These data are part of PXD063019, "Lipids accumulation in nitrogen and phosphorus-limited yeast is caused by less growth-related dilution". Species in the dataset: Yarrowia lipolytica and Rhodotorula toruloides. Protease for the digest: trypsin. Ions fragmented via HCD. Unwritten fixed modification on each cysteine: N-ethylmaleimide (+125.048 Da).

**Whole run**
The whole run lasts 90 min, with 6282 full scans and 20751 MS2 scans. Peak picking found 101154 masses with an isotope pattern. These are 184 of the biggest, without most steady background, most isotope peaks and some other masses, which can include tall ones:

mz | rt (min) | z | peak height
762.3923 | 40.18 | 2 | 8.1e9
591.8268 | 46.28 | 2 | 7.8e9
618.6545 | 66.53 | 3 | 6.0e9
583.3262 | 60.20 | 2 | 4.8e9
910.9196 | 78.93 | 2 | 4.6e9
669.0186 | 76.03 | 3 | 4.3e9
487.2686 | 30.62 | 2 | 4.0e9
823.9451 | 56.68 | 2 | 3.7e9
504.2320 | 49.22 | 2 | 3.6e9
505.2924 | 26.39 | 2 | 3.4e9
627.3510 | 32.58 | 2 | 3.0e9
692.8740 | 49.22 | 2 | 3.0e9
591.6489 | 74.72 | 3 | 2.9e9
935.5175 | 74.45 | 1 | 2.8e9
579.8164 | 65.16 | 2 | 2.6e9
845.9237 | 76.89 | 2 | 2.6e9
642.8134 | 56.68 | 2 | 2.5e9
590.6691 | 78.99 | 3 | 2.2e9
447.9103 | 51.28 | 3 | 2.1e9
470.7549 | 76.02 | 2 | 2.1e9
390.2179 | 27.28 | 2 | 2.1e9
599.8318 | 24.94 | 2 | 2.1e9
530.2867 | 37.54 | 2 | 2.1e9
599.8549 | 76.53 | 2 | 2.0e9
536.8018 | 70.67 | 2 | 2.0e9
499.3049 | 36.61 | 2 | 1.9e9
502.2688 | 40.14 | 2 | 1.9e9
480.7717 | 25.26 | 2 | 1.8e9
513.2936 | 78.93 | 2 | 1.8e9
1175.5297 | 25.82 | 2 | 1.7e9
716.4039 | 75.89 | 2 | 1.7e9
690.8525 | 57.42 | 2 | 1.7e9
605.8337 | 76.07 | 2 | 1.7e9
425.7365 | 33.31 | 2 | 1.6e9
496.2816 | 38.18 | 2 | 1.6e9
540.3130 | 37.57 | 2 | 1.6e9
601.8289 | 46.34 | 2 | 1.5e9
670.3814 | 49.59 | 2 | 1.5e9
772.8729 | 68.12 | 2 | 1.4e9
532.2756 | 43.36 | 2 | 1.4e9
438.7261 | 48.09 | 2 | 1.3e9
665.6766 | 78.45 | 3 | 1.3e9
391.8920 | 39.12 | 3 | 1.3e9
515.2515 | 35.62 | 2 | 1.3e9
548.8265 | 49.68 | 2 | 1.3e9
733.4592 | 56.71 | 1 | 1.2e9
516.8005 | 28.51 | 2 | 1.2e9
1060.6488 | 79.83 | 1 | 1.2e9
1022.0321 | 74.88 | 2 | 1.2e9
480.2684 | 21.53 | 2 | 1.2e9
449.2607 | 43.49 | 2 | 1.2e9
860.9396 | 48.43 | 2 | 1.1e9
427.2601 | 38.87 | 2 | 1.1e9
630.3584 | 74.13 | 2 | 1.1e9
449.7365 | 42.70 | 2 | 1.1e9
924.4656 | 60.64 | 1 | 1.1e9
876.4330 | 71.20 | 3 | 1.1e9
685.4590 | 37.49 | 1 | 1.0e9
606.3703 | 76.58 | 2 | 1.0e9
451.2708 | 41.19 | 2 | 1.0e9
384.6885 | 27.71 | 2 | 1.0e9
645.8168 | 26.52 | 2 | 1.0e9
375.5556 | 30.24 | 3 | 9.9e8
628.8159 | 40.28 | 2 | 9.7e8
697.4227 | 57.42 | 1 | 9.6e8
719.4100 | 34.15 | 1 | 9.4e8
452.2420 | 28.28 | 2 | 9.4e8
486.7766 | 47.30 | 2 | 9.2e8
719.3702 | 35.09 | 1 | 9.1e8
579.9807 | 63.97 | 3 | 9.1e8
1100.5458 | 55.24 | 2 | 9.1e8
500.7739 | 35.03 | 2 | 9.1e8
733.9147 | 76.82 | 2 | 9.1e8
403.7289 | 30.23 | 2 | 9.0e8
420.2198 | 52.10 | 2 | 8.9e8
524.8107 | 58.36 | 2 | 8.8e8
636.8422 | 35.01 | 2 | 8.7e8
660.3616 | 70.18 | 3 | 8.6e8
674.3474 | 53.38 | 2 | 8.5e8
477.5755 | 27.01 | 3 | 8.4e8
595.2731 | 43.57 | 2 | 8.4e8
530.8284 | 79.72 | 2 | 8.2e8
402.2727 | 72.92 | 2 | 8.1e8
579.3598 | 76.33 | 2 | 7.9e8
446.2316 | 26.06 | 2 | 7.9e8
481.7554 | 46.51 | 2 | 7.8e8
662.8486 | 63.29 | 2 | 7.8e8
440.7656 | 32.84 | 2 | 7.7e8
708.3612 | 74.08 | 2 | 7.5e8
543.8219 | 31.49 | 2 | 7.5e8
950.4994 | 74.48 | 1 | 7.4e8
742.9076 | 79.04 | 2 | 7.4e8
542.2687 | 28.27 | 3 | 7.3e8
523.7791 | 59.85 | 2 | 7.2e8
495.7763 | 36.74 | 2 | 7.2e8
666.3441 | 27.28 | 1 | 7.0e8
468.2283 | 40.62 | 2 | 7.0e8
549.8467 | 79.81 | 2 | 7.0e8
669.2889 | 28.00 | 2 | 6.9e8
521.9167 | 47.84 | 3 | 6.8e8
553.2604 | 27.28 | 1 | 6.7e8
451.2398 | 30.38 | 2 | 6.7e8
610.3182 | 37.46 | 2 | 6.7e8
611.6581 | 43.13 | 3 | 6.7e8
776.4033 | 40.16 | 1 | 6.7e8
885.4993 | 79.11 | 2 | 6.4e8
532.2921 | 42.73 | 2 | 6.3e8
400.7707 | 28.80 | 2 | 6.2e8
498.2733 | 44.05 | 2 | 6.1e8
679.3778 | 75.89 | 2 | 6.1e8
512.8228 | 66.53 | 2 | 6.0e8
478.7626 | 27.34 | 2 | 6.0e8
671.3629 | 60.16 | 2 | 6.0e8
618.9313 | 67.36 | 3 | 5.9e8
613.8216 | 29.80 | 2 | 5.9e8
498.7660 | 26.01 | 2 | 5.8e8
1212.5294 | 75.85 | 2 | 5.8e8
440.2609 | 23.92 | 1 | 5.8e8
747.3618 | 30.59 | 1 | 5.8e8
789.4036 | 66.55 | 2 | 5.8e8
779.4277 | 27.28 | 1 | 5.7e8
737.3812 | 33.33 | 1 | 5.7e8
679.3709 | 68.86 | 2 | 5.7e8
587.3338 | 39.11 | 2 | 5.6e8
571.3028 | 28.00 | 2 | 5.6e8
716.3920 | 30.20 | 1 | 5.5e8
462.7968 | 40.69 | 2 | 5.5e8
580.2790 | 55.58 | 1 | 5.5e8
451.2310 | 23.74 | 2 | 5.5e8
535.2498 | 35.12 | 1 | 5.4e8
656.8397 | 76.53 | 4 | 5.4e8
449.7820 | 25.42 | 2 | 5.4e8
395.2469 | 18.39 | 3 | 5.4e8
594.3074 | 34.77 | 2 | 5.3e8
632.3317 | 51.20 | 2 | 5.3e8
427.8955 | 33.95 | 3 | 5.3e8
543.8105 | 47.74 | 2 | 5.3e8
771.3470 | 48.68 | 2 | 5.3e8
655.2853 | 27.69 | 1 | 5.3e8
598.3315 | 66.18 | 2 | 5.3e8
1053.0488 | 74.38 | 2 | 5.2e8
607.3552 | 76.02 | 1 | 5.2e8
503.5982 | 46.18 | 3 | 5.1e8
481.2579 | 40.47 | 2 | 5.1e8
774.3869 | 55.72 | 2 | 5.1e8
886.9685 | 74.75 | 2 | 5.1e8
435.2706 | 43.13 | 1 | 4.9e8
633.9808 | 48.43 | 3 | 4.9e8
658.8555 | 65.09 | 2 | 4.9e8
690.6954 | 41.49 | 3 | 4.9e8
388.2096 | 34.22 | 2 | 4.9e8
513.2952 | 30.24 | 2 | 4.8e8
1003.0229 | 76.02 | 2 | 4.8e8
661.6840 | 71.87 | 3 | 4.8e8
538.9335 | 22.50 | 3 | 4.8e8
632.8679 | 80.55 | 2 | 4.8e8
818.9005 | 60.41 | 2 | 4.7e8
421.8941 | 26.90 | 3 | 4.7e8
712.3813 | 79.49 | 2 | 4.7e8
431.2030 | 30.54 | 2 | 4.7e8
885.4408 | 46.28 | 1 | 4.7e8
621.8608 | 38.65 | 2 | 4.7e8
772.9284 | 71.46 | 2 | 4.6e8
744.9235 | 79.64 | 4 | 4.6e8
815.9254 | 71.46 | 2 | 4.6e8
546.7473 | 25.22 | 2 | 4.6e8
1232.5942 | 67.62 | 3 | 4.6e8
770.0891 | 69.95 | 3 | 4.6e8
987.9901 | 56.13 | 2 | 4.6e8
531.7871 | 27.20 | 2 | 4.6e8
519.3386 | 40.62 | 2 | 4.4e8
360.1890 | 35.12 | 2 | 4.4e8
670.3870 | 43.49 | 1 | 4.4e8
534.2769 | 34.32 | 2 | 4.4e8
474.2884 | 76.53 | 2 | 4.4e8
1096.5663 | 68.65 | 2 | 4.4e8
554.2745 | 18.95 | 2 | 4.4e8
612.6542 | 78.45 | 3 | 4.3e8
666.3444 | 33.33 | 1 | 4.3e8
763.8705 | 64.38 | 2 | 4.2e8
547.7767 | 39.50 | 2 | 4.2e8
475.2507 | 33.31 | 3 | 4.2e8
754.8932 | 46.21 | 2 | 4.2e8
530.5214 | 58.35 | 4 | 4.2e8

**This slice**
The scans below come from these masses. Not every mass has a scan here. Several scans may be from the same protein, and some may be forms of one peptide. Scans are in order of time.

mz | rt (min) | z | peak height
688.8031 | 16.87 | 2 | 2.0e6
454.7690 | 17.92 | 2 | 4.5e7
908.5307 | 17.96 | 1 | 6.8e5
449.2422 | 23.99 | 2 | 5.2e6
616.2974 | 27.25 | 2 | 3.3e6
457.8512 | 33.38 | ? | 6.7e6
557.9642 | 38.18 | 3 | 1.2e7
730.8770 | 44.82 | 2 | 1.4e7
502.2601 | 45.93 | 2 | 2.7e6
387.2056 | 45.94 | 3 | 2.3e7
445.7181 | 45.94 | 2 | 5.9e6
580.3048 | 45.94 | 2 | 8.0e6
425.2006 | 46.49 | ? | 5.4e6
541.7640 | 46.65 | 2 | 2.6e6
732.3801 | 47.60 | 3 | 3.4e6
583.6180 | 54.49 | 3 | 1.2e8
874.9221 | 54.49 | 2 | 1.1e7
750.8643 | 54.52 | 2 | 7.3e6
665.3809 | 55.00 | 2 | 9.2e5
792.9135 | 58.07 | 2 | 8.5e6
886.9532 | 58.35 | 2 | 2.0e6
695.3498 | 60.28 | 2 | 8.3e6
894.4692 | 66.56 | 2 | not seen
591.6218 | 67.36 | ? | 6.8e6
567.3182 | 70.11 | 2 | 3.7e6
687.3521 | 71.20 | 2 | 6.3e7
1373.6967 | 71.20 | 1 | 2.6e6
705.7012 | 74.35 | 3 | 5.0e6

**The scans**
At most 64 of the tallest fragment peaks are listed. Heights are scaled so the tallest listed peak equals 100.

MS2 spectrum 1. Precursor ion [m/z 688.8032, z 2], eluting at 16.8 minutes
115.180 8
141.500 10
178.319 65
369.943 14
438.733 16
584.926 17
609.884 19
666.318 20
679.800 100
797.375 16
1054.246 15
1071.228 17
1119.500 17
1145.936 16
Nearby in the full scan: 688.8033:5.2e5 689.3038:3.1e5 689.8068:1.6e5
Annotated peaks: y6 at 666.318 | y7 +M at 797.375 | y11 at 1119.500 | p-18^2 at 679.800
Likeliest peptide: EQGAGHMAEGYAR (high, 90%)
Protein: Acetolactate synthase (FGENESH: predicted gene_7.528, A0A0K3CI38)

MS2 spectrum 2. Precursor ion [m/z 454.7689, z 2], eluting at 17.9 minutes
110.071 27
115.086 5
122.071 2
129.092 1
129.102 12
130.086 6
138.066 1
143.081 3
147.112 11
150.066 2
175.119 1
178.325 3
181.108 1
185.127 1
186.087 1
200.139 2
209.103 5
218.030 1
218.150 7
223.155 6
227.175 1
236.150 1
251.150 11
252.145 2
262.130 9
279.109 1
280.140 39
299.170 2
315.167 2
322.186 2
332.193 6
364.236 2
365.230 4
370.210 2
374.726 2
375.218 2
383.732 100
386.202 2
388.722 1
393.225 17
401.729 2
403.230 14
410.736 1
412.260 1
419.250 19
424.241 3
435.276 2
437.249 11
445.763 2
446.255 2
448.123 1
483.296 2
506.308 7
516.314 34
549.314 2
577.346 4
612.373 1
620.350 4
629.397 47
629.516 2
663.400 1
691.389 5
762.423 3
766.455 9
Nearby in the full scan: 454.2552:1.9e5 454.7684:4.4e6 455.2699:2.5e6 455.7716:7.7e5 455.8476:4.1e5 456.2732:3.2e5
Annotated peaks: y1 +K at 147.112 | y2 +A at 218.150 | y3 +N at 332.193 | y4 +A at 403.230 | y5 +I at 516.314 | y6 +L at 629.397 | y7 +H at 766.455 | y7^2 at 383.732 | y8^2 +A at 419.250 | b2 +AA at 143.081 | b3 +H at 280.140 | b4 +L at 393.225 | b5 +I at 506.308 | b6 +A at 577.346 | b7 +N at 691.389 | b8 +A at 762.423 | y1-18 at 129.102 | y1-17 at 130.086 | y2-18 at 200.139 | y3-17 at 315.167 | y4-17 at 386.202 | y6-17 at 612.373 | y8-17^2 at 410.736 | b3-18 at 262.130 | b4-18 at 375.218 | a2 at 115.086 | a3 at 252.145 | a4 at 365.230 | p-18^2 at 445.763 | p-17^2 at 446.255 | internal AH-28 at 181.108 | internal IA at 185.127 | internal AN at 186.087 | internal AH at 209.103 | internal HL-28 at 223.155 | internal LI at 227.175 | internal HL at 251.150 | internal IAN at 299.170 | internal AHL at 322.186 | internal HLI at 364.236 | internal IANA at 370.210 | imm(H) at 110.071
Likeliest peptide: AAHLIANAK (very high, 99%)
Protein: Acetolactate synthase (FGENESH: predicted gene_7.528, A0A0K3CI38)

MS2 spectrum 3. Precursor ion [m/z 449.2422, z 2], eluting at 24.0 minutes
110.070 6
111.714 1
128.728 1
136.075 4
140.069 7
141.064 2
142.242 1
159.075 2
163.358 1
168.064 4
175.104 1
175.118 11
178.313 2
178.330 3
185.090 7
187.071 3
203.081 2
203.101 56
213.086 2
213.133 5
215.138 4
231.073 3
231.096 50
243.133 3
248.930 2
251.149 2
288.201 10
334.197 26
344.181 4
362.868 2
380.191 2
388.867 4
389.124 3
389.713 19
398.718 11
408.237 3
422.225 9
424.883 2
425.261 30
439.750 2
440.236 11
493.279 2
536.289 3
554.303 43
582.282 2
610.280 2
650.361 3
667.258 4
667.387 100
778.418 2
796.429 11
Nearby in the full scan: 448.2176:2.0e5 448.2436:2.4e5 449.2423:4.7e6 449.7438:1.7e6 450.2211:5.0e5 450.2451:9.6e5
Annotated peaks: y1 +R at 175.118 | y2 +L at 288.201 | y3 +H at 425.261 | y4 +E at 554.303 | y5 +L at 667.387 | y5^2 at 334.197 | y6 +E at 796.429 | y6^2 at 398.718 | b2 +TE at 231.096 | b3 +L at 344.181 | b5 +EH at 610.280 | y3-17 at 408.237 | y4-18 at 536.289 | y5-17 at 650.361 | y6-18 at 778.418 | y6-18^2 at 389.713 | b2-18 at 213.086 | a2 at 203.101 | p-18^2 at 440.236 | internal EL-28 at 215.138 | internal EL at 243.133 | internal HL at 251.149 | internal LEH at 380.191 | internal LEHL at 493.279 | imm(H) at 110.070
Likeliest peptide: TELEHLR (very high, 99%)
Protein: FGENESH: predicted gene_2.1 protein (FGENESH: predicted gene_2.1, A0A0K3CCS8)

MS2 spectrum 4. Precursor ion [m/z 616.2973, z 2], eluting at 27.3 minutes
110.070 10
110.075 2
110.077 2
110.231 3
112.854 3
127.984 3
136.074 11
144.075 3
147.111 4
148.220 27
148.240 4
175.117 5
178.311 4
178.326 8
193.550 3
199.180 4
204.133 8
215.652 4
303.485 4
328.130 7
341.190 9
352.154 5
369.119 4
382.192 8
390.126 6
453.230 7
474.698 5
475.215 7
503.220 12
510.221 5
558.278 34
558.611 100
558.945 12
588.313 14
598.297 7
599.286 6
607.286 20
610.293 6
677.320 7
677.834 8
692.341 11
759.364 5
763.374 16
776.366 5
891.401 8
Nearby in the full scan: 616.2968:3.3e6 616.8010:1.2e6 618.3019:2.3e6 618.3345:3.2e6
Annotated peaks: no assignments
Likeliest peptide: unassigned

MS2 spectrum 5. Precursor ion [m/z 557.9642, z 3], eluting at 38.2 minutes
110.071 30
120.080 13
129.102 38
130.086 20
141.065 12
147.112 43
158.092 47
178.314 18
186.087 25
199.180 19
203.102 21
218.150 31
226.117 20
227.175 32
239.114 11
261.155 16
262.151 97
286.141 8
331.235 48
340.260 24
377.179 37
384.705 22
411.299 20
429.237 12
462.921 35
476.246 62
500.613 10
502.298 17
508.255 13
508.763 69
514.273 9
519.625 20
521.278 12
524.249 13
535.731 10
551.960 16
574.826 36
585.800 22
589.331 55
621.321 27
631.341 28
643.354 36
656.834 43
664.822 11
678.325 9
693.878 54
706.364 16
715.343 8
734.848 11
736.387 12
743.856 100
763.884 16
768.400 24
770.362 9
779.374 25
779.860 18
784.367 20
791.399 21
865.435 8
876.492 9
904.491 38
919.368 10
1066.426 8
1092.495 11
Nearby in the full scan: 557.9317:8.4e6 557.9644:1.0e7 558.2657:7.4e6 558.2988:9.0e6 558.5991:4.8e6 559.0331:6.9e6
Annotated peaks: y1 +K at 147.112 | y2 +N at 261.155 | y5 +AAV at 502.298 | y6 +E at 631.341 | y7 +H at 768.400 | y7^2 at 384.705 | y11^2 at 574.826 | y12^2 +H at 643.354 | y13^2 +T at 693.878 | y13^3 at 462.921 | y14^3 +I at 500.613 | y15^3 +G at 519.625 | b3 +DGI at 286.141 | b5 +TH at 524.249 | b7 +GP at 678.325 | b8 +L at 791.399 | b9 +I at 904.491 | b10^2 +H at 521.278 | b11^2 +E at 585.800 | b12^2 +A at 621.321 | b13^2 +A at 656.834 | b14^2 +V at 706.364 | y1-18 at 129.102 | y1-17 at 130.086 | a9 at 876.492 | p-18^3 at 551.960 | imm(H) at 110.071
Likeliest peptide: DGITHGPLIHEAAVNK (very high, 99%)
Protein: Succinate-semialdehyde dehydrogenase (AAT19DRAFT_8692, A0A2T0AI08)

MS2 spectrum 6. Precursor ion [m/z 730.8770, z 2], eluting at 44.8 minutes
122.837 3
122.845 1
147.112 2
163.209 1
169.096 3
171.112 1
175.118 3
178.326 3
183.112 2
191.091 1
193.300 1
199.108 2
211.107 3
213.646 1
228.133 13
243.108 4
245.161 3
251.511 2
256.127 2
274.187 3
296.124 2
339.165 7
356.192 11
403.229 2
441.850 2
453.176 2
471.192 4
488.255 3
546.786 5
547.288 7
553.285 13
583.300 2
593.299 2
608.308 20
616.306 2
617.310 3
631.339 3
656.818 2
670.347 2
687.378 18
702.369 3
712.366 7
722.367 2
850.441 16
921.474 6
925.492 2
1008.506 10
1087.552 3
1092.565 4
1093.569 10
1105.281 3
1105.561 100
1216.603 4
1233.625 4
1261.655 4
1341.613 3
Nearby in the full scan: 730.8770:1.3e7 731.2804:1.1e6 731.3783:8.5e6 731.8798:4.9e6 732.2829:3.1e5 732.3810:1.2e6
Annotated peaks: y1 +R at 175.118 | y2 +V at 274.187 | y3 +E at 403.229 | y6 +GNI at 687.378 | y7 +Y at 850.441 | y8 +A at 921.474 | y9 +S at 1008.506 | y10 +P at 1105.561 | y10^2 at 553.285 | y11 +Q at 1233.625 | y11^2 at 617.310 | b2 +LN at 228.133 | b3 +Q at 356.192 | y6-17 at 670.347 | y10-18 at 1087.552 | y11-17 at 1216.603 | y11-18^2 at 608.308 | b2-17 at 211.107 | b3-17 at 339.165 | b6-18 at 593.299 | p-17^2 at 722.367 | internal NQ at 243.108 | internal PSA at 256.127
Likeliest peptide: LNQPSAYGNIEVR (very high, 99%)
Protein: RHTO0S24e00848g1_1 (RHTO0S_24e00848g, A0A061BGW6)

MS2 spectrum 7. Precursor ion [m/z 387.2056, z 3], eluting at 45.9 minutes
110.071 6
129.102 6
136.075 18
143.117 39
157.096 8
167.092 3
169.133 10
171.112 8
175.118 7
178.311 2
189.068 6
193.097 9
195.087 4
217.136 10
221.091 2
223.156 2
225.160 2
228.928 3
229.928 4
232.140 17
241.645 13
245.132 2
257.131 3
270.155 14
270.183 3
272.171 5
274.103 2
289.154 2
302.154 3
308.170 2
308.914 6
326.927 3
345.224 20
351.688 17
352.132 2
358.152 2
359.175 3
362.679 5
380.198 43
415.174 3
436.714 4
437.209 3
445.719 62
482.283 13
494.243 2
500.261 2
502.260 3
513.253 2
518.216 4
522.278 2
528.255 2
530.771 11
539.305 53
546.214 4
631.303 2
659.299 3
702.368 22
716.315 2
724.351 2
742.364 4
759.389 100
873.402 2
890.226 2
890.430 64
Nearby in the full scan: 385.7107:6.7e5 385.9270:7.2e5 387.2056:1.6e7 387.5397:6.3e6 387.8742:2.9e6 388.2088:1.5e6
Annotated peaks: y1 +R at 175.118 | y2 +G at 232.140 | y3 +I at 345.224 | y4 +H at 482.283 | y4^2 at 241.645 | y5 +G at 539.305 | y5^2 at 270.155 | y6 +Y at 702.368 | y6^2 at 351.688 | y7 +G at 759.389 | y7^2 at 380.198 | y8 +M at 890.430 | y8^2 at 445.719 | y9^2 +I at 502.260 | y10^2 +G at 530.771 | b2 +VG at 157.096 | b3 +I at 270.183 | y5-17 at 522.278 | y7-17 at 742.364 | y8-17 at 873.402 | y8-17^2 at 437.209 | a2 at 129.102 | internal GI-28 at 143.117 | internal GH-28 at 167.092 | internal GI at 171.112 | internal MG at 189.068 | internal GY-28 at 193.097 | internal GH at 195.087 | internal IM-28 at 217.136 | internal GY at 221.091 | internal IM at 245.132 | internal GIM at 302.154 | internal GHI at 308.170 | internal MGY at 352.132 | internal YGH at 358.152 | internal GIMG at 359.175 | internal GYGH at 415.174 | imm(H) at 110.071 | imm(Y) at 136.075
Likeliest peptide: VGIMGYGHIGR (very high, 99%)
Protein: RHTO0S01e03818g1_1 (RHTO0S_01e03818g, A0A061ALM3)

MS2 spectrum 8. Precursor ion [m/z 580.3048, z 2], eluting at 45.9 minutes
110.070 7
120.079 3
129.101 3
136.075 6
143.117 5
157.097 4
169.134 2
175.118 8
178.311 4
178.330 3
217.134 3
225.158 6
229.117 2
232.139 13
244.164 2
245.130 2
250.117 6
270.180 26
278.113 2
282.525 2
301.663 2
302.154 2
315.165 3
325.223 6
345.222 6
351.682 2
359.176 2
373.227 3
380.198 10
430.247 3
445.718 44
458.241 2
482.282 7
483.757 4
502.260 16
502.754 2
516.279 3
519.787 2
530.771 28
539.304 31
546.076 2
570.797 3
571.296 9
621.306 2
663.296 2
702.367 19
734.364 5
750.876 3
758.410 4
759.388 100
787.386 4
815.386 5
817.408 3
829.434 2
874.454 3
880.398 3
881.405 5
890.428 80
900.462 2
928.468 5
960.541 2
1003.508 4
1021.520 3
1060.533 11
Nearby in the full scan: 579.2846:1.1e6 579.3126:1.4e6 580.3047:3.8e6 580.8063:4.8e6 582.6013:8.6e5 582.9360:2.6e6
The same neutral mass as scan 7, at another charge and at about the same time. The peaks in common include that scan's y5, y6, y7, y7^2, y8, y8^2, y9^2 and y10^2.
Annotated peaks: y1 +R at 175.118 | y2 +G at 232.139 | y3 +I at 345.222 | y4 +H at 482.282 | y5 +G at 539.304 | y6 +Y at 702.367 | y7 +G at 759.388 | y7^2 at 380.198 | y8 +M at 890.428 | y8^2 at 445.718 | y9 +I at 1003.508 | y9^2 at 502.260 | y10 +G at 1060.533 | y10^2 at 530.771 | b2 +VG at 157.097 | b3 +I at 270.180 | b5 +MG at 458.241 | b6 +Y at 621.306 | b8 +GH at 815.386 | b9 +I at 928.468 | a2 at 129.101 | a5 at 430.247 | a8 at 787.386 | p-18^2 at 571.296 | internal IM-28 at 217.134 | internal IM at 245.130 | internal GYG at 278.113 | internal GIM at 302.154 | internal GIMG at 359.176 | imm(H) at 110.070 | imm(Y) at 136.075
Likeliest peptide: VGIMGYGHIGR (very high, 99%)
Protein: RHTO0S01e03818g1_1 (RHTO0S_01e03818g, A0A061ALM3)

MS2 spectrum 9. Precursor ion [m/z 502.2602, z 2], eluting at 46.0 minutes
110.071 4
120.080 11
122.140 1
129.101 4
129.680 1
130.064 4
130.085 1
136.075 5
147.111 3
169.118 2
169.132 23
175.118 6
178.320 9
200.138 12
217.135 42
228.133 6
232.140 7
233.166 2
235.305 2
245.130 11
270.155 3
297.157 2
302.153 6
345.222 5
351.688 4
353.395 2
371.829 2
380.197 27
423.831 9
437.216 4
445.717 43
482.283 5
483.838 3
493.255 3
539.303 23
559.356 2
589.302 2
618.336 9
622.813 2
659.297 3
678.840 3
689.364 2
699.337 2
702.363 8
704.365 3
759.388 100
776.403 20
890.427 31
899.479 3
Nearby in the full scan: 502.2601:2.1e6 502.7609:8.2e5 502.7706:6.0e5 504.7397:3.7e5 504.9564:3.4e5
Compared with scan 7, this peptide measures about 156.09 Da lighter. The two peak together, so the shorter may have broken off the longer in the ion source. The peaks in common include that scan's y5, y5^2, y6, y6^2, y7, y7^2, y8 and y8^2.
Annotated peaks: y1 +R at 175.118 | y2 +G at 232.140 | y3 +I at 345.222 | y4 +H at 482.283 | y5 +G at 539.303 | y5^2 at 270.155 | y6 +Y at 702.363 | y6^2 at 351.688 | y7 +G at 759.388 | y7^2 at 380.197 | y8 +M at 890.427 | y8^2 at 445.717 | b2 +IM at 245.130 | b3 +G at 302.153 | b6 +YGH at 659.297 | a2 at 217.135 | p-18^2 at 493.255 | imm(H) at 110.071 | imm(Y) at 136.075
Likeliest peptide: IMGYGHIGR (very high, 99%)
Protein: RHTO0S01e03818g1_1 (RHTO0S_01e03818g, A0A061ALM3)

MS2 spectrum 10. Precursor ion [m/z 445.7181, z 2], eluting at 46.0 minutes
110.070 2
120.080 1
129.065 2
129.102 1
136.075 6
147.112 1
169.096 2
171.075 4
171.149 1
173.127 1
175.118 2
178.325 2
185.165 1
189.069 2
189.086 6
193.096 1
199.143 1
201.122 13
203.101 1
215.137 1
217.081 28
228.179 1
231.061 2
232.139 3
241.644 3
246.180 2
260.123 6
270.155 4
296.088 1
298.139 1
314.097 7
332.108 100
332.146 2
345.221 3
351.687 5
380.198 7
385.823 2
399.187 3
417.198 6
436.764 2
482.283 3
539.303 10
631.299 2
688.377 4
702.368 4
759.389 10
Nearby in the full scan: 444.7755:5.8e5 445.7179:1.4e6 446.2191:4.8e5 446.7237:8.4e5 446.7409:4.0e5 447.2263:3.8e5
Compared with scan 9, this peptide measures about 113.08 Da lighter. The two peak together, so the shorter may have broken off the longer in the ion source. Recurring here: scan 9's y3, y4, y5, y5^2, y6, y6^2, y7 and y7^2. Shifted by that mass: scan 9's b3 to 189.069 (b2 here).
Annotated peaks: y1 +R at 175.118 | y2 +G at 232.139 | y3 +I at 345.221 | y4 +H at 482.283 | y4^2 at 241.644 | y5 +G at 539.303 | y5^2 at 270.155 | y6 +Y at 702.368 | y6^2 at 351.687 | y7 +G at 759.389 | y7^2 at 380.198 | b2 +MG at 189.069 | imm(H) at 110.070 | imm(Y) at 136.075
Likeliest peptide: MGYGHIGR (very high, 99%)
Protein: RHTO0S01e03818g1_1 (RHTO0S_01e03818g, A0A061ALM3)

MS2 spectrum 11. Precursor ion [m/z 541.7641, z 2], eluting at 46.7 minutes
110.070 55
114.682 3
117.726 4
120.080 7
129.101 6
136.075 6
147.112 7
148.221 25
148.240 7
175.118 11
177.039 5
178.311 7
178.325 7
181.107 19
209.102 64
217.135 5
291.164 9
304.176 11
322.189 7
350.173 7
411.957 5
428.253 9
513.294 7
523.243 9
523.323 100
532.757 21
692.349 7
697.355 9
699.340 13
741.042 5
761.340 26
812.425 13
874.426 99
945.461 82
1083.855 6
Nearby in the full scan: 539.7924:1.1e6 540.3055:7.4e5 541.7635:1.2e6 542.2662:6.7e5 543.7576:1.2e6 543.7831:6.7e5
Annotated peaks: y1 +R at 175.118 | y5 at 761.340 | y6 +L at 874.426 | y7 +A at 945.461 | b2 +HA at 209.102 | b3 +L at 322.189 | b3-18 at 304.176 | a2 at 181.107 | p-18^2 at 532.757 | imm(H) at 110.070
Likeliest peptide: HALNMCLR (moderate, 75%)
Protein: COX assembly mitochondrial protein (RHTO0S_11e03114g, A0A061B8H2), if the peptide is right

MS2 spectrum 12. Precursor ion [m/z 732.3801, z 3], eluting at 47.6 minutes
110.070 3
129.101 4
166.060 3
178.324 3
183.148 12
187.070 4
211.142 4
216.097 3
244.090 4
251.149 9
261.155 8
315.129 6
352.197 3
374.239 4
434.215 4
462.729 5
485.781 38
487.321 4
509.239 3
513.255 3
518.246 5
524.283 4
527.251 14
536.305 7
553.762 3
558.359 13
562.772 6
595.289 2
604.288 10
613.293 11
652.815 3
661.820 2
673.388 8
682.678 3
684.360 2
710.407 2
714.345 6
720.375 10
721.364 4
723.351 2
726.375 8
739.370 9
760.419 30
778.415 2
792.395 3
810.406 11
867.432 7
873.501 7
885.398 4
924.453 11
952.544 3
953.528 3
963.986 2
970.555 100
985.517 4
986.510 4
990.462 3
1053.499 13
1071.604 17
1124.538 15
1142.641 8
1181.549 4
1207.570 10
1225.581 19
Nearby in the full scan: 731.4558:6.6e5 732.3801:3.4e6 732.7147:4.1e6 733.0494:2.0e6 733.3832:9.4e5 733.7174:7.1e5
Annotated peaks: y2 +NK at 261.155 | y3 +L at 374.239 | y4 +L at 487.321 | y5 +A at 558.359 | y6 +D at 673.388 | y7 +S at 760.419 | y8 +I at 873.501 | y9 +P at 970.555 | y9^2 at 485.781 | y10 +T at 1071.604 | y10^2 at 536.305 | y11 +A at 1142.641 | b2 +IH at 251.149 | b3 +T at 352.197 | b5 +AT at 524.283 | b7 +SQ at 739.370 | b8 +A at 810.406 | b9 +G at 867.432 | b9^2 at 434.215 | b10 +G at 924.453 | b10^2 at 462.729 | b11 +E at 1053.499 | b11^2 at 527.251 | b12 +A at 1124.538 | b12^2 at 562.772 | b13 +T at 1225.581 | b13^2 at 613.293 | b14^2 +P at 661.820 | y1-18 at 129.101 | y9-18 at 952.544 | y9-17 at 953.528 | y14-18^2 at 684.360 | y15-17^2 at 720.375 | y20-18^2 at 963.986 | b7-18 at 721.364 | b8-18 at 792.395 | b11-18^2 at 518.246 | b12-18^2 at 553.762 | b13-18 at 1207.570 | b13-18^2 at 604.288 | b14-18^2 at 652.815 | p-18^3 at 726.375 | internal PI-28 at 183.148 | internal GE at 187.070 | internal PI at 211.142 | internal SQ at 216.097 | internal GGE at 244.090 | internal AGGE at 315.129 | imm(H) at 110.070
Likeliest peptide: IHTATSQAGGEATPISDALLNK (very high, 99%)
Protein: Acetolactate synthase (FGENESH: predicted gene_7.528, A0A0K3CI38)

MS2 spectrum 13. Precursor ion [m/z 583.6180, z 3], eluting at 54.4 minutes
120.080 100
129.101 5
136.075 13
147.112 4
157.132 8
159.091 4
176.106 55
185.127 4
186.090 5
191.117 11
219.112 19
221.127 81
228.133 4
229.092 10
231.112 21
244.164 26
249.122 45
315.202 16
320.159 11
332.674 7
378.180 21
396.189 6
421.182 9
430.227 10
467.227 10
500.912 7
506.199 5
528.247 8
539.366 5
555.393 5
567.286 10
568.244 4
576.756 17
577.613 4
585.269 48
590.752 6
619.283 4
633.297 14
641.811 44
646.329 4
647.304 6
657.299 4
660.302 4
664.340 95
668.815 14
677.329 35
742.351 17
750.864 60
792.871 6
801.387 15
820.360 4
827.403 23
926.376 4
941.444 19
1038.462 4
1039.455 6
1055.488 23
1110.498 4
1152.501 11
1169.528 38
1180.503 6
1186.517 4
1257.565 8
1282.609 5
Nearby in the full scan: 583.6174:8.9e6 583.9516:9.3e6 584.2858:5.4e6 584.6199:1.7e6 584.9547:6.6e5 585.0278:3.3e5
Annotated peaks: y1 +K at 147.112 | y2 +P at 244.164 | y3 +A at 315.202 | y4 +D at 430.227 | y5 +H at 567.286 | y6 +P at 664.340 | y6^2 at 332.674 | y7 +Y at 827.403 | y8 +N at 941.444 | y9 +N at 1055.488 | y9^2 at 528.247 | y10 +N at 1169.528 | y10^2 at 585.269 | y11 +I at 1282.609 | y11^2 at 641.811 | y12^2 +A at 677.329 | y13^2 +F at 750.864 | y13^3 at 500.912 | y14^2 +T at 801.387 | b2 +FT at 249.122 | b3 +F at 396.189 | b4 +A at 467.227 | y1-18 at 129.101 | y6-18 at 646.329 | y9-17 at 1038.462 | y10-17 at 1152.501 | y10-17^2 at 576.756 | y11-17^2 at 633.297 | y12-17^2 at 668.815 | y13-17^2 at 742.351 | b2-18 at 231.112 | b3-18 at 378.180 | a2 at 221.127 | p-18^3 at 577.613 | internal AI-28 at 157.132 | internal AI at 185.127 | internal FA-28 at 191.117 | internal FA at 219.112 | internal IN at 228.133 | internal NN at 229.092 | internal TFA at 320.159 | internal PHDA at 421.182 | internal NNNY at 506.199 | imm(F) at 120.080 | imm(Y) at 136.075
Likeliest peptide: FTFAINNNYPHDAPK (very high, 99%)
Protein: NEDD8-conjugating enzyme UBC12 (FGENESH: predicted gene_8.4, A0A0K3CHC2)

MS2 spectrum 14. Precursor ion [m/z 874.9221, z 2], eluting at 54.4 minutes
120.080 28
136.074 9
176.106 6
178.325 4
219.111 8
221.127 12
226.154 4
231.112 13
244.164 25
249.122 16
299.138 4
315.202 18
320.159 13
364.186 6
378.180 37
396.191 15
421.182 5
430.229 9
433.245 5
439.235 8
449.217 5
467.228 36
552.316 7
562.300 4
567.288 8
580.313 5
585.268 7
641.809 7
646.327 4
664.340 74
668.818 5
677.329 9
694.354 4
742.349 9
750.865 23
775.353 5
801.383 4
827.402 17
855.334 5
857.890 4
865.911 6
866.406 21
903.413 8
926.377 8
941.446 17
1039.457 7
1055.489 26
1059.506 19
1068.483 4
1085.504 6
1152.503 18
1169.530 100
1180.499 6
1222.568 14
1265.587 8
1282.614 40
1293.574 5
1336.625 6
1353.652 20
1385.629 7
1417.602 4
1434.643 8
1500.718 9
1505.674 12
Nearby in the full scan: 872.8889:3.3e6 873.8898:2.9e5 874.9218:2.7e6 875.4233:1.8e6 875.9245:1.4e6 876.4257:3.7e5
Same neutral mass as scan 13, at another charge and at about the same time. Recurring here: that scan's y9, y10, y10^2, y11, y11^2, y12^2, y13^2 and y14^2.
Annotated peaks: y2 +PK at 244.164 | y3 +A at 315.202 | y4 +D at 430.229 | y5 +H at 567.288 | y6 +P at 664.340 | y7 +Y at 827.402 | y8 +N at 941.446 | y9 +N at 1055.489 | y10 +N at 1169.530 | y10^2 at 585.268 | y11 +I at 1282.614 | y11^2 at 641.809 | y12 +A at 1353.652 | y12^2 at 677.329 | y13 +F at 1500.718 | y13^2 at 750.865 | y14^2 +T at 801.383 | b2 +FT at 249.122 | b3 +F at 396.191 | b4 +A at 467.228 | b5 +I at 580.313 | b6 +N at 694.354 | b9 +NNY at 1085.504 | b12 +PHD at 1434.643 | b13 +A at 1505.674 | y2-18 at 226.154 | y6-18 at 646.327 | y10-17 at 1152.503 | y11-17 at 1265.587 | y12-17 at 1336.625 | y12-17^2 at 668.818 | y13-17^2 at 742.349 | b2-18 at 231.112 | b3-18 at 378.180 | b4-18 at 449.217 | b5-18 at 562.300 | b9-17 at 1068.483 | b12-17 at 1417.602 | a2 at 221.127 | a4 at 439.235 | a5 at 552.316 | p-18^2 at 865.911 | p-17^2 at 866.406 | internal FA at 219.111 | internal TFA at 320.159 | internal PHDA at 421.182 | internal TFAI at 433.245 | imm(F) at 120.080 | imm(Y) at 136.074
Likeliest peptide: FTFAINNNYPHDAPK (very high, 99%)
Protein: NEDD8-conjugating enzyme UBC12 (FGENESH: predicted gene_8.4, A0A0K3CHC2)

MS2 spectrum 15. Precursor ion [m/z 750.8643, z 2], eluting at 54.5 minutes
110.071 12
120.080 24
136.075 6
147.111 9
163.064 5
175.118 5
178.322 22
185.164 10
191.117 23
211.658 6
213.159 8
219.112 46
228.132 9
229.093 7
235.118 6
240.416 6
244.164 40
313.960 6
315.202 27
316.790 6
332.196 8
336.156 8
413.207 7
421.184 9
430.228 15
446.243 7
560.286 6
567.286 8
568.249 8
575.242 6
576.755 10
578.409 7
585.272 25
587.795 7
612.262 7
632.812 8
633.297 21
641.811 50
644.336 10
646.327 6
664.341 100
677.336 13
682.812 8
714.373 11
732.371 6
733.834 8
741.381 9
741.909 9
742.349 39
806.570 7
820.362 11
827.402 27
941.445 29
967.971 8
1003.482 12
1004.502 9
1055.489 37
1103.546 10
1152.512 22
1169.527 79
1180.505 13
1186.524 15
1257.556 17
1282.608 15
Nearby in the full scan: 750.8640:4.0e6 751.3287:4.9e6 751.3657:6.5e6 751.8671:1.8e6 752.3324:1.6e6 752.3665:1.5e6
Against scan 14, the neutral mass is about 248.12 Da lighter. Recurring here: scan 14's y7, y8, y9, y10, y10^2, y11, y11^2 and y12^2. Shifted by that mass: that scan's b4 to 219.112 (b2 here), b5 to 332.196 (b3 here), b6 to 446.243 (b4 here), b12 to 1186.524 (b10 here), b13 to 1257.556 (b11 here).
Annotated peaks: y1 +K at 147.111 | y2 +P at 244.164 | y3 +A at 315.202 | y4 +D at 430.228 | y5 +H at 567.286 | y6 +P at 664.341 | y7 +Y at 827.402 | y8 +N at 941.445 | y9 +N at 1055.489 | y10 +N at 1169.527 | y10^2 at 585.272 | y11 +I at 1282.608 | y11^2 at 641.811 | y12^2 +A at 677.336 | b2 +FA at 219.112 | b3 +I at 332.196 | b4 +N at 446.243 | b5 +N at 560.286 | b10 at 1186.524 | b11 +A at 1257.556 | y4-17 at 413.207 | y6-18 at 646.327 | y10-17 at 1152.512 | y10-17^2 at 576.755 | y11-18^2 at 632.812 | y11-17^2 at 633.297 | b7-17 at 820.362 | a2 at 191.117 | p-17^2 at 742.349 | internal IN at 228.132 | internal NN at 229.093 | internal PH at 235.118 | internal PHDA at 421.184 | imm(H) at 110.071 | imm(F) at 120.080 | imm(Y) at 136.075
Likeliest peptide: FAINNNYPHDAPK (very high, 99%)
Protein: NEDD8-conjugating enzyme UBC12 (FGENESH: predicted gene_8.4, A0A0K3CHC2)

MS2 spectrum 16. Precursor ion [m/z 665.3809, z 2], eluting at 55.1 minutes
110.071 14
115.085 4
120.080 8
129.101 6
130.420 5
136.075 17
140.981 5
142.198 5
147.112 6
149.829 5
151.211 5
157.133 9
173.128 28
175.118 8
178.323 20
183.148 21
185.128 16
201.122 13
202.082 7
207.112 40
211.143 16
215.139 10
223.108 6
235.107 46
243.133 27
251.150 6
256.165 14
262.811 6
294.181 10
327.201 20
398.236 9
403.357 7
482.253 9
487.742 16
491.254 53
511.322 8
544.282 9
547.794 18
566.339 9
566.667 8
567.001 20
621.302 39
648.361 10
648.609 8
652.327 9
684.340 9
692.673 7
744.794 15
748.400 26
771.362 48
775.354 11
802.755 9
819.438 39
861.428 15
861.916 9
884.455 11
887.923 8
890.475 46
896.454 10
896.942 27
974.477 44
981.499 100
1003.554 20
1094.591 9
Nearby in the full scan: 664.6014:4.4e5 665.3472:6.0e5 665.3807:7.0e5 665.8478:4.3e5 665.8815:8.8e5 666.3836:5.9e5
Annotated peaks: y1 +K at 147.112 | y7 at 748.400 | y8 +A at 819.438 | y9 +A at 890.475 | y10 +L at 1003.554 | b2 +LA at 185.128 | b3 +A at 256.165 | b4 +A at 327.201 | b6 +LA at 511.322 | y1-18 at 129.101 | a2 at 157.133
Likeliest peptide: LAAALAAGNTVVMK (very high, 99%)
Protein: Succinate-semialdehyde dehydrogenase (AAT19DRAFT_8692, A0A2T0AI08)

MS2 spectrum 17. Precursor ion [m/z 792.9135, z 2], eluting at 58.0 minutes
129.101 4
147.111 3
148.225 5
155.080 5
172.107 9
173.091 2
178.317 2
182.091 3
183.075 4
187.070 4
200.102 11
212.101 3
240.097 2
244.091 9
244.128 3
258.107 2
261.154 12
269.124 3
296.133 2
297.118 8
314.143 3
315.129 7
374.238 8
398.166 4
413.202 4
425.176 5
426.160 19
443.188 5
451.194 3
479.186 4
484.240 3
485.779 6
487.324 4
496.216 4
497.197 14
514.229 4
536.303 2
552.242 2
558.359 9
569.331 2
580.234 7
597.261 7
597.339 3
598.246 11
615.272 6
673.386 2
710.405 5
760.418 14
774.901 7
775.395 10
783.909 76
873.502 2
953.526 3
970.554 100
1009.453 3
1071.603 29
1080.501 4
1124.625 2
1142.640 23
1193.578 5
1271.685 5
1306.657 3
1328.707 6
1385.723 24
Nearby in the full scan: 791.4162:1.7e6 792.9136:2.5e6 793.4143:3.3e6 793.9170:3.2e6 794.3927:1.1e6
Compared with scan 12, the neutral mass is about 610.31 Da lighter. Recurring here: that scan's y6, y7, y8, y9, y9^2, y10, y10^2 and y11. Moved by the same mass: scan 12's b8 to 200.102 (b2 here), b10 to 314.143 (b4 here), b11 to 443.188 (b5 here), b12 to 514.229 (b6 here), b13 to 615.272 (b7 here).
Annotated peaks: y1 +K at 147.111 | y2 +N at 261.154 | y3 +L at 374.238 | y4 +L at 487.324 | y5 +A at 558.359 | y6 +D at 673.386 | y7 +S at 760.418 | y8 +I at 873.502 | y9 +P at 970.554 | y9^2 at 485.779 | y10 +T at 1071.603 | y10^2 at 536.303 | y11 +A at 1142.640 | y12 +E at 1271.685 | y13 +G at 1328.707 | y14 +G at 1385.723 | b2 +QA at 200.102 | b4 +GG at 314.143 | b5 +E at 443.188 | b6 +A at 514.229 | b7 +T at 615.272 | y1-18 at 129.101 | y2-17 at 244.128 | y9-17 at 953.526 | y11-18 at 1124.625 | b2-18 at 182.091 | b2-17 at 183.075 | b3-17 at 240.097 | b4-18 at 296.133 | b4-17 at 297.118 | b5-18 at 425.176 | b5-17 at 426.160 | b6-18 at 496.216 | b6-17 at 497.197 | b7-18 at 597.261 | b7-17 at 598.246 | b11-18 at 1009.453 | b12-18 at 1080.501 | b13-18 at 1193.578 | b14-18 at 1306.657 | a2 at 172.107 | p-18^2 at 783.909 | internal AT-18 at 155.080 | internal AT at 173.091 | internal GE at 187.070 | internal GGE at 244.091 | internal GEA at 258.107 | internal AGGE at 315.129 | internal PISD at 413.202 | internal PISDA at 484.240
Likeliest peptide: QAGGEATPISDALLNK (very high, 99%)
Protein: Acetolactate synthase (FGENESH: predicted gene_7.528, A0A0K3CI38)

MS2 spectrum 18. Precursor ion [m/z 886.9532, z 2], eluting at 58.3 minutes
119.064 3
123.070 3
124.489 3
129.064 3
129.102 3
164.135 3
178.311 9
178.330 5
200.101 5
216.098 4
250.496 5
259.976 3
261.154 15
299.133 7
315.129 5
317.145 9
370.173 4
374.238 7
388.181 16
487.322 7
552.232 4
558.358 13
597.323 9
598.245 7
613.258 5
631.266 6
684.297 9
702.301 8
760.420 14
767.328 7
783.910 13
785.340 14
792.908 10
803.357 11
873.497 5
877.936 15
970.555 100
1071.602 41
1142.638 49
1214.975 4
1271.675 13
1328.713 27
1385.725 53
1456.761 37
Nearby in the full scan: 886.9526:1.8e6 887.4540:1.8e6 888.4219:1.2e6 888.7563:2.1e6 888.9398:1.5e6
Compared with scan 17, this peptide measures about 188.08 Da heavier. Recurring here: that scan's y7, y8, y9, y10, y11, y12, y13 and y14. Shifted by that mass: scan 17's b2 to 388.181 (b4 here), b5 to 631.266 (b7 here), b6 to 702.301 (b8 here), b7 to 803.357 (b9 here).
Annotated peaks: y2 +NK at 261.154 | y3 +L at 374.238 | y4 +L at 487.322 | y5 +A at 558.358 | y7 +SD at 760.420 | y8 +I at 873.497 | y9 +P at 970.555 | y10 +T at 1071.602 | y11 +A at 1142.638 | y12 +E at 1271.675 | y13 +G at 1328.713 | y14 +G at 1385.725 | y15 +A at 1456.761 | y16^2 +Q at 792.908 | b3 +TSQ at 317.145 | b4 +A at 388.181 | b7 +GGE at 631.266 | b8 +A at 702.301 | b9 +T at 803.357 | y1-18 at 129.102 | y16-18^2 at 783.910 | b3-18 at 299.133 | b4-18 at 370.173 | b7-18 at 613.258 | b8-18 at 684.297 | b9-18 at 785.340 | internal AG at 129.064 | internal QA at 200.101 | internal SQ at 216.098 | internal AGGE at 315.129 | internal PISDAL at 597.323
Likeliest peptide: TSQAGGEATPISDALLNK (very high, 99%)
Protein: Acetolactate synthase (FGENESH: predicted gene_7.528, A0A0K3CI38)

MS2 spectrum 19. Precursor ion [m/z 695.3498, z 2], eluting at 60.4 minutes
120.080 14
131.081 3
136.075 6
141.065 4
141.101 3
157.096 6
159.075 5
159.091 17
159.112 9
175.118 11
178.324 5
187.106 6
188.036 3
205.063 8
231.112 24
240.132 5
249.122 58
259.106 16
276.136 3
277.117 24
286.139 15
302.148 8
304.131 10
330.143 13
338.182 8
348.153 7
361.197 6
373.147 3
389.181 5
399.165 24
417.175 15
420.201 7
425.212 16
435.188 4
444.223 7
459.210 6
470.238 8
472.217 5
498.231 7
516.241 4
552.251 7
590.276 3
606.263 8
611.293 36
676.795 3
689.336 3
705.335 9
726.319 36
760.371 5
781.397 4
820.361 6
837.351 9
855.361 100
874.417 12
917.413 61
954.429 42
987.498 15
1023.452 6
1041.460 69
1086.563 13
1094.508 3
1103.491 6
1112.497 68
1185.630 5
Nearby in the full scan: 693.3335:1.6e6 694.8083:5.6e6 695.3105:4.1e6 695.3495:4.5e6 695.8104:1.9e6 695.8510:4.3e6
Annotated peaks: y1 +R at 175.118 | y2 +W at 361.197 | y5 +VND at 689.336 | y6 +A at 760.371 | y7 +N at 874.417 | y8 +L at 987.498 | y9 +V at 1086.563 | y10 +V at 1185.630 | b2 +GM[Oxidation] at 205.063 | b3 +V at 304.131 | b2-64 at 141.065 | b3-64 at 240.132 | a3 at 276.136 | imm(W) at 159.091
Likeliest peptide: GM[Oxidation]VVLNAVNDWR (high, 90%)
Protein: GAF domain-containing protein (FGENESH: predicted gene_2.570, A0A0K3CAH2)
Another precursor seems to contribute: EFASVEDWSYR (2+), giving b2 at 277.117 | y2 at 338.182 | b3 at 348.153 | y3 at 425.212 | b4 at 435.188 | y4 at 611.293 | y5 at 726.319 | y6 at 855.361 | y7 at 954.429 | y8 at 1041.460 | y9 at 1112.497

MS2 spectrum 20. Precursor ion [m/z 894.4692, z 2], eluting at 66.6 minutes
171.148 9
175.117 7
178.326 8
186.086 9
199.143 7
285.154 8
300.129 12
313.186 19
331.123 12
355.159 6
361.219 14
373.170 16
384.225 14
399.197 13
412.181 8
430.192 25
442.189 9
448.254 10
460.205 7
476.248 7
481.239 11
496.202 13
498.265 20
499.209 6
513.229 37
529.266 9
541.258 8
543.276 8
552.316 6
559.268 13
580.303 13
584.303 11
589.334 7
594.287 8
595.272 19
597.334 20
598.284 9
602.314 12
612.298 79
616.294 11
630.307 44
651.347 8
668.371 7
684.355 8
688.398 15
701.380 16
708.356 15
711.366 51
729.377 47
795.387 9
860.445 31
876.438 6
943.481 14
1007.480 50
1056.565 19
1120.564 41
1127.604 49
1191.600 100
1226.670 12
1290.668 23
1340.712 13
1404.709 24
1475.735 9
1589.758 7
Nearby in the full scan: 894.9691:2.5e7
Annotated peaks: y1 +R at 175.117 | y3 +SV at 361.219 | y4 +D at 476.248 | y5 +L at 589.334 | y6 +V at 688.398 | y8 +GD at 860.445 | y9 +M[Oxidation] at 1007.480 | y10 +I at 1120.564 | y11 +A at 1191.600 | y12 +V at 1290.668 | y13 +N at 1404.709 | y14 +A at 1475.735 | b2 +VV at 199.143 | b3 +N at 313.186 | b4 +A at 384.225 | b5 +N at 498.265 | b6 +V at 597.334 | b7 +A at 668.371 | y9-64 at 943.481 | y10-64 at 1056.565 | y11-64 at 1127.604 | y12-64 at 1226.670 | y13-64 at 1340.712 | y14-18^2 at 729.377 | b5-17 at 481.239 | b6-17 at 580.303 | b7-17 at 651.347 | a2 at 171.148 | internal NA at 186.086 | internal VNA at 285.154 | internal NAN at 300.129 | internal VNAN at 399.197
Likeliest peptide: VVNANVAIM[Oxidation]GDVLDSVR (very high, 99%)
Protein: Acetolactate synthase (FGENESH: predicted gene_7.528, A0A0K3CI38)

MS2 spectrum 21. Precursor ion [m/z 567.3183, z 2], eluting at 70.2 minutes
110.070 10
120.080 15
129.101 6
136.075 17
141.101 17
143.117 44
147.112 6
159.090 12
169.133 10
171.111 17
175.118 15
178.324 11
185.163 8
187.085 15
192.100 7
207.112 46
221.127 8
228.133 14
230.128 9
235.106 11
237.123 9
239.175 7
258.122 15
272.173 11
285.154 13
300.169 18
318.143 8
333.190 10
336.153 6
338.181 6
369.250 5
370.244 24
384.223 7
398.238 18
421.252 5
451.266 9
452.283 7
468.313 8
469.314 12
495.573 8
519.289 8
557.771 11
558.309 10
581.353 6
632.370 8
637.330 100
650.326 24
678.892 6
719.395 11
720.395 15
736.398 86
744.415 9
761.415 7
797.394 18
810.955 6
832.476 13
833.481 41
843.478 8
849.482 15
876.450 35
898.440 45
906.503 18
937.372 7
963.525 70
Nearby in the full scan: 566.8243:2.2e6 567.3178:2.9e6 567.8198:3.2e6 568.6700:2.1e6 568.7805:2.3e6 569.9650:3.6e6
Annotated peaks: y1 +R at 175.118 | y2 +Y at 338.181 | y3 +L at 451.266 | y5 +GE at 637.330 | y6 +V at 736.398 | y7 +L at 849.482 | y8 +G at 906.503 | y9 +G at 963.525 | b2 +GL at 171.111 | b3 +G at 228.133 | b4 +G at 285.154 | b5 +L at 398.238 | a2 at 143.117 | a5 at 370.244 | p-18^2 at 558.309 | imm(Y) at 136.075
Likeliest peptide: GLGGLVGELYR (very high, 99%)
Protein: Autophagy-related protein 9 (RHTO0S_29e00518g, A0A061BRH8)

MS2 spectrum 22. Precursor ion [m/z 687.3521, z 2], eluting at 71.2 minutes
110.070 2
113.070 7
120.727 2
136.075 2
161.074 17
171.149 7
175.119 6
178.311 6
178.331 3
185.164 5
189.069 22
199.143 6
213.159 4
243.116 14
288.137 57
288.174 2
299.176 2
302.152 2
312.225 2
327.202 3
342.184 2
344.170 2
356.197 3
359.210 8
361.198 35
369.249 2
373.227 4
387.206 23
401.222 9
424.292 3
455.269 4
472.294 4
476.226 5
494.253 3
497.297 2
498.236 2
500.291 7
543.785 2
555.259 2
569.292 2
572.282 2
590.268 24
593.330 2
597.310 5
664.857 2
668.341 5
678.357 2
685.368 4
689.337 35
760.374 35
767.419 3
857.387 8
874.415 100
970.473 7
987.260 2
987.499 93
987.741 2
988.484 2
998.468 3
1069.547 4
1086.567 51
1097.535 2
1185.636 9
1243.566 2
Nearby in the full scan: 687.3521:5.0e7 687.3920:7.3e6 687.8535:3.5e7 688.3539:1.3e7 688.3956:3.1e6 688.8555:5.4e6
Against scan 19, the neutral mass is about 16.00 Da lighter. The peaks in common include scan 19's y1, y2, y5, y6, y7, y8, y9 and y10. Moved by the same mass: scan 19's b2 to 189.069, b3 to 288.137.
Annotated peaks: y1 +R at 175.119 | y2 +W at 361.198 | y3 +D at 476.226 | y4 +N at 590.268 | y5 +V at 689.337 | y6 +A at 760.374 | y7 +N at 874.415 | y8 +L at 987.499 | y8^2 at 494.253 | y9 +V at 1086.567 | y9^2 at 543.785 | y10 +V at 1185.636 | b2 +GM at 189.069 | b3 +V at 288.137 | b4 +V at 387.206 | b5 +L at 500.291 | b7 +NA at 685.368 | y2-17 at 344.170 | y7-17 at 857.387 | y8-17 at 970.473 | y9-17 at 1069.547 | b6-17 at 597.310 | b7-17 at 668.341 | a2 at 161.074 | a4 at 359.210 | a5 at 472.294 | internal VV-28 at 171.149 | internal VL-28 at 185.164 | internal VV at 199.143 | internal VL at 213.159 | internal VLN at 327.202
Likeliest peptide: GMVVLNAVNDWR (very high, 99%)
Protein: GAF domain-containing protein (FGENESH: predicted gene_2.570, A0A0K3CAH2)

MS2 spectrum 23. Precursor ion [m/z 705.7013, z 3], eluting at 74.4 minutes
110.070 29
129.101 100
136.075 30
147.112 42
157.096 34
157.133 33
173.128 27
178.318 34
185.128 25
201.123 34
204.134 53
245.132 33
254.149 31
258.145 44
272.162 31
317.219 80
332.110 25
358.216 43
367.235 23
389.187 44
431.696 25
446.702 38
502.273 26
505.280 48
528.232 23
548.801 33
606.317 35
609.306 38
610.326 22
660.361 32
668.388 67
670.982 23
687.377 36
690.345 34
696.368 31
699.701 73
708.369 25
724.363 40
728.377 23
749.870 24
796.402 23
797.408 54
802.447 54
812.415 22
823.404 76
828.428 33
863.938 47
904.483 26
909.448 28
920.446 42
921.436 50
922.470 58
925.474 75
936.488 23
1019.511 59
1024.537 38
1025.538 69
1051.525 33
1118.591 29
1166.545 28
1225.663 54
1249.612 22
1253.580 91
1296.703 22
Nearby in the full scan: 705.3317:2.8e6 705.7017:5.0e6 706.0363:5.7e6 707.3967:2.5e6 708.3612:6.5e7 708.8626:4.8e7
Annotated peaks: y1 +K at 147.112 | y6 at 660.361 | y8 +MI at 904.483 | y9 +D at 1019.511 | y10 +V at 1118.591 | y11 +M at 1249.612 | y13^2 +PT at 724.363 | y18^2 at 936.488 | b7 at 668.388 | b11^2 at 548.801 | b12^2 +D at 606.317 | b14^2 +MI at 728.377 | b16^2 +AE at 828.428 | b17^2 +A at 863.938 | y1-18 at 129.101 | y2-18 at 258.145 | p-18^3 at 699.701
Likeliest peptide: SRPAGAKPTMVDMIAEAIEK (very high, 99%)
Protein: Histone H1 (AAT19DRAFT_16583, A0A2T0A3S0)

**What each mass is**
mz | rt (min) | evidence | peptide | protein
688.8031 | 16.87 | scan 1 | EQGAGHMAEGYAR | Acetolactate synthase (A0A0K3CI38)
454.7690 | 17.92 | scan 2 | AAHLIANAK | Acetolactate synthase (A0A0K3CI38)
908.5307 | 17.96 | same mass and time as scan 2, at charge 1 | AAHLIANAK | Acetolactate synthase (A0A0K3CI38)
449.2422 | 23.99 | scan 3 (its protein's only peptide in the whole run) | TELEHLR | FGENESH: predicted gene_2.1 protein (A0A0K3CCS8) (rests on one peptide)
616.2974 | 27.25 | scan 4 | unknown | -
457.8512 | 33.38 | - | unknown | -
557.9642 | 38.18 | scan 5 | DGITHGPLIHEAAVNK | Succinate-semialdehyde dehydrogenase (A0A2T0AI08)
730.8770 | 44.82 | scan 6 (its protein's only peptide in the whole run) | LNQPSAYGNIEVR | RHTO0S24e00848g1_1 (A0A061BGW6) (rests on one peptide)
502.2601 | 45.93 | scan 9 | IMGYGHIGR | RHTO0S01e03818g1_1 (A0A061ALM3)
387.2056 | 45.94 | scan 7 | VGIMGYGHIGR | RHTO0S01e03818g1_1 (A0A061ALM3)
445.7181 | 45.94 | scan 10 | MGYGHIGR | RHTO0S01e03818g1_1 (A0A061ALM3)
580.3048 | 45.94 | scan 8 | VGIMGYGHIGR | RHTO0S01e03818g1_1 (A0A061ALM3)
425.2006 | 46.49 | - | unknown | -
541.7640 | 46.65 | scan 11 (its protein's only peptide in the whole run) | HALNMCLR (uncertain) | COX assembly mitochondrial protein (A0A061B8H2), if the peptide is right (rests on one peptide)
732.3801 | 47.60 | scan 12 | IHTATSQAGGEATPISDALLNK | Acetolactate synthase (A0A0K3CI38)
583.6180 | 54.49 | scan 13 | FTFAINNNYPHDAPK | NEDD8-conjugating enzyme UBC12 (A0A0K3CHC2)
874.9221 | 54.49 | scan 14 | FTFAINNNYPHDAPK | NEDD8-conjugating enzyme UBC12 (A0A0K3CHC2)
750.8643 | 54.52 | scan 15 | FAINNNYPHDAPK | NEDD8-conjugating enzyme UBC12 (A0A0K3CHC2)
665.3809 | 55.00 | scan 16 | LAAALAAGNTVVMK | Succinate-semialdehyde dehydrogenase (A0A2T0AI08)
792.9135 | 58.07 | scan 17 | QAGGEATPISDALLNK | Acetolactate synthase (A0A0K3CI38)
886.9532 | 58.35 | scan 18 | TSQAGGEATPISDALLNK | Acetolactate synthase (A0A0K3CI38)
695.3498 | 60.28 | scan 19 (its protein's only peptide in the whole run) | GM[Oxidation]VVLNAVNDWR | GAF domain-containing protein (A0A0K3CAH2) (rests on one peptide)
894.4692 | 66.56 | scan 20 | VVNANVAIM[Oxidation]GDVLDSVR | Acetolactate synthase (A0A0K3CI38)
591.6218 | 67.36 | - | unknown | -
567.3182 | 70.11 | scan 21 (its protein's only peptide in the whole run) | GLGGLVGELYR | Autophagy-related protein 9 (A0A061BRH8) (rests on one peptide)
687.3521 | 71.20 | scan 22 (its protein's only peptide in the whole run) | GMVVLNAVNDWR | GAF domain-containing protein (A0A0K3CAH2) (rests on one peptide)
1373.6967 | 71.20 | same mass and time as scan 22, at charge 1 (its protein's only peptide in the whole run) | GMVVLNAVNDWR | GAF domain-containing protein (A0A0K3CAH2) (rests on one peptide)
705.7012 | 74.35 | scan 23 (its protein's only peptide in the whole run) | SRPAGAKPTMVDMIAEAIEK | Histone H1 (A0A2T0A3S0) (rests on one peptide)

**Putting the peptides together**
- Scans 1, 2, 12, 17, 18 and 20: 6 peptides of Acetolactate synthase (FGENESH: predicted gene_7.528, A0A0K3CI38). These scans cover residues 143-155, 286-316 and 433-449 of its 702 residues.
- Scans 5 and 16: 2 peptides of Succinate-semialdehyde dehydrogenase (AAT19DRAFT_8692, A0A2T0AI08). These scans cover residues 176-189 and 335-350 of its 493 residues.
- Scans 7, 8, 9 and 10: 3 peptides of RHTO0S01e03818g1_1 (RHTO0S_01e03818g, A0A061ALM3). These scans cover residues 167-177 of its 374 residues.
- Scans 13, 14 and 15: 2 peptides of NEDD8-conjugating enzyme UBC12 (FGENESH: predicted gene_8.4, A0A0K3CHC2). These scans cover residues 72-86 of its 179 residues.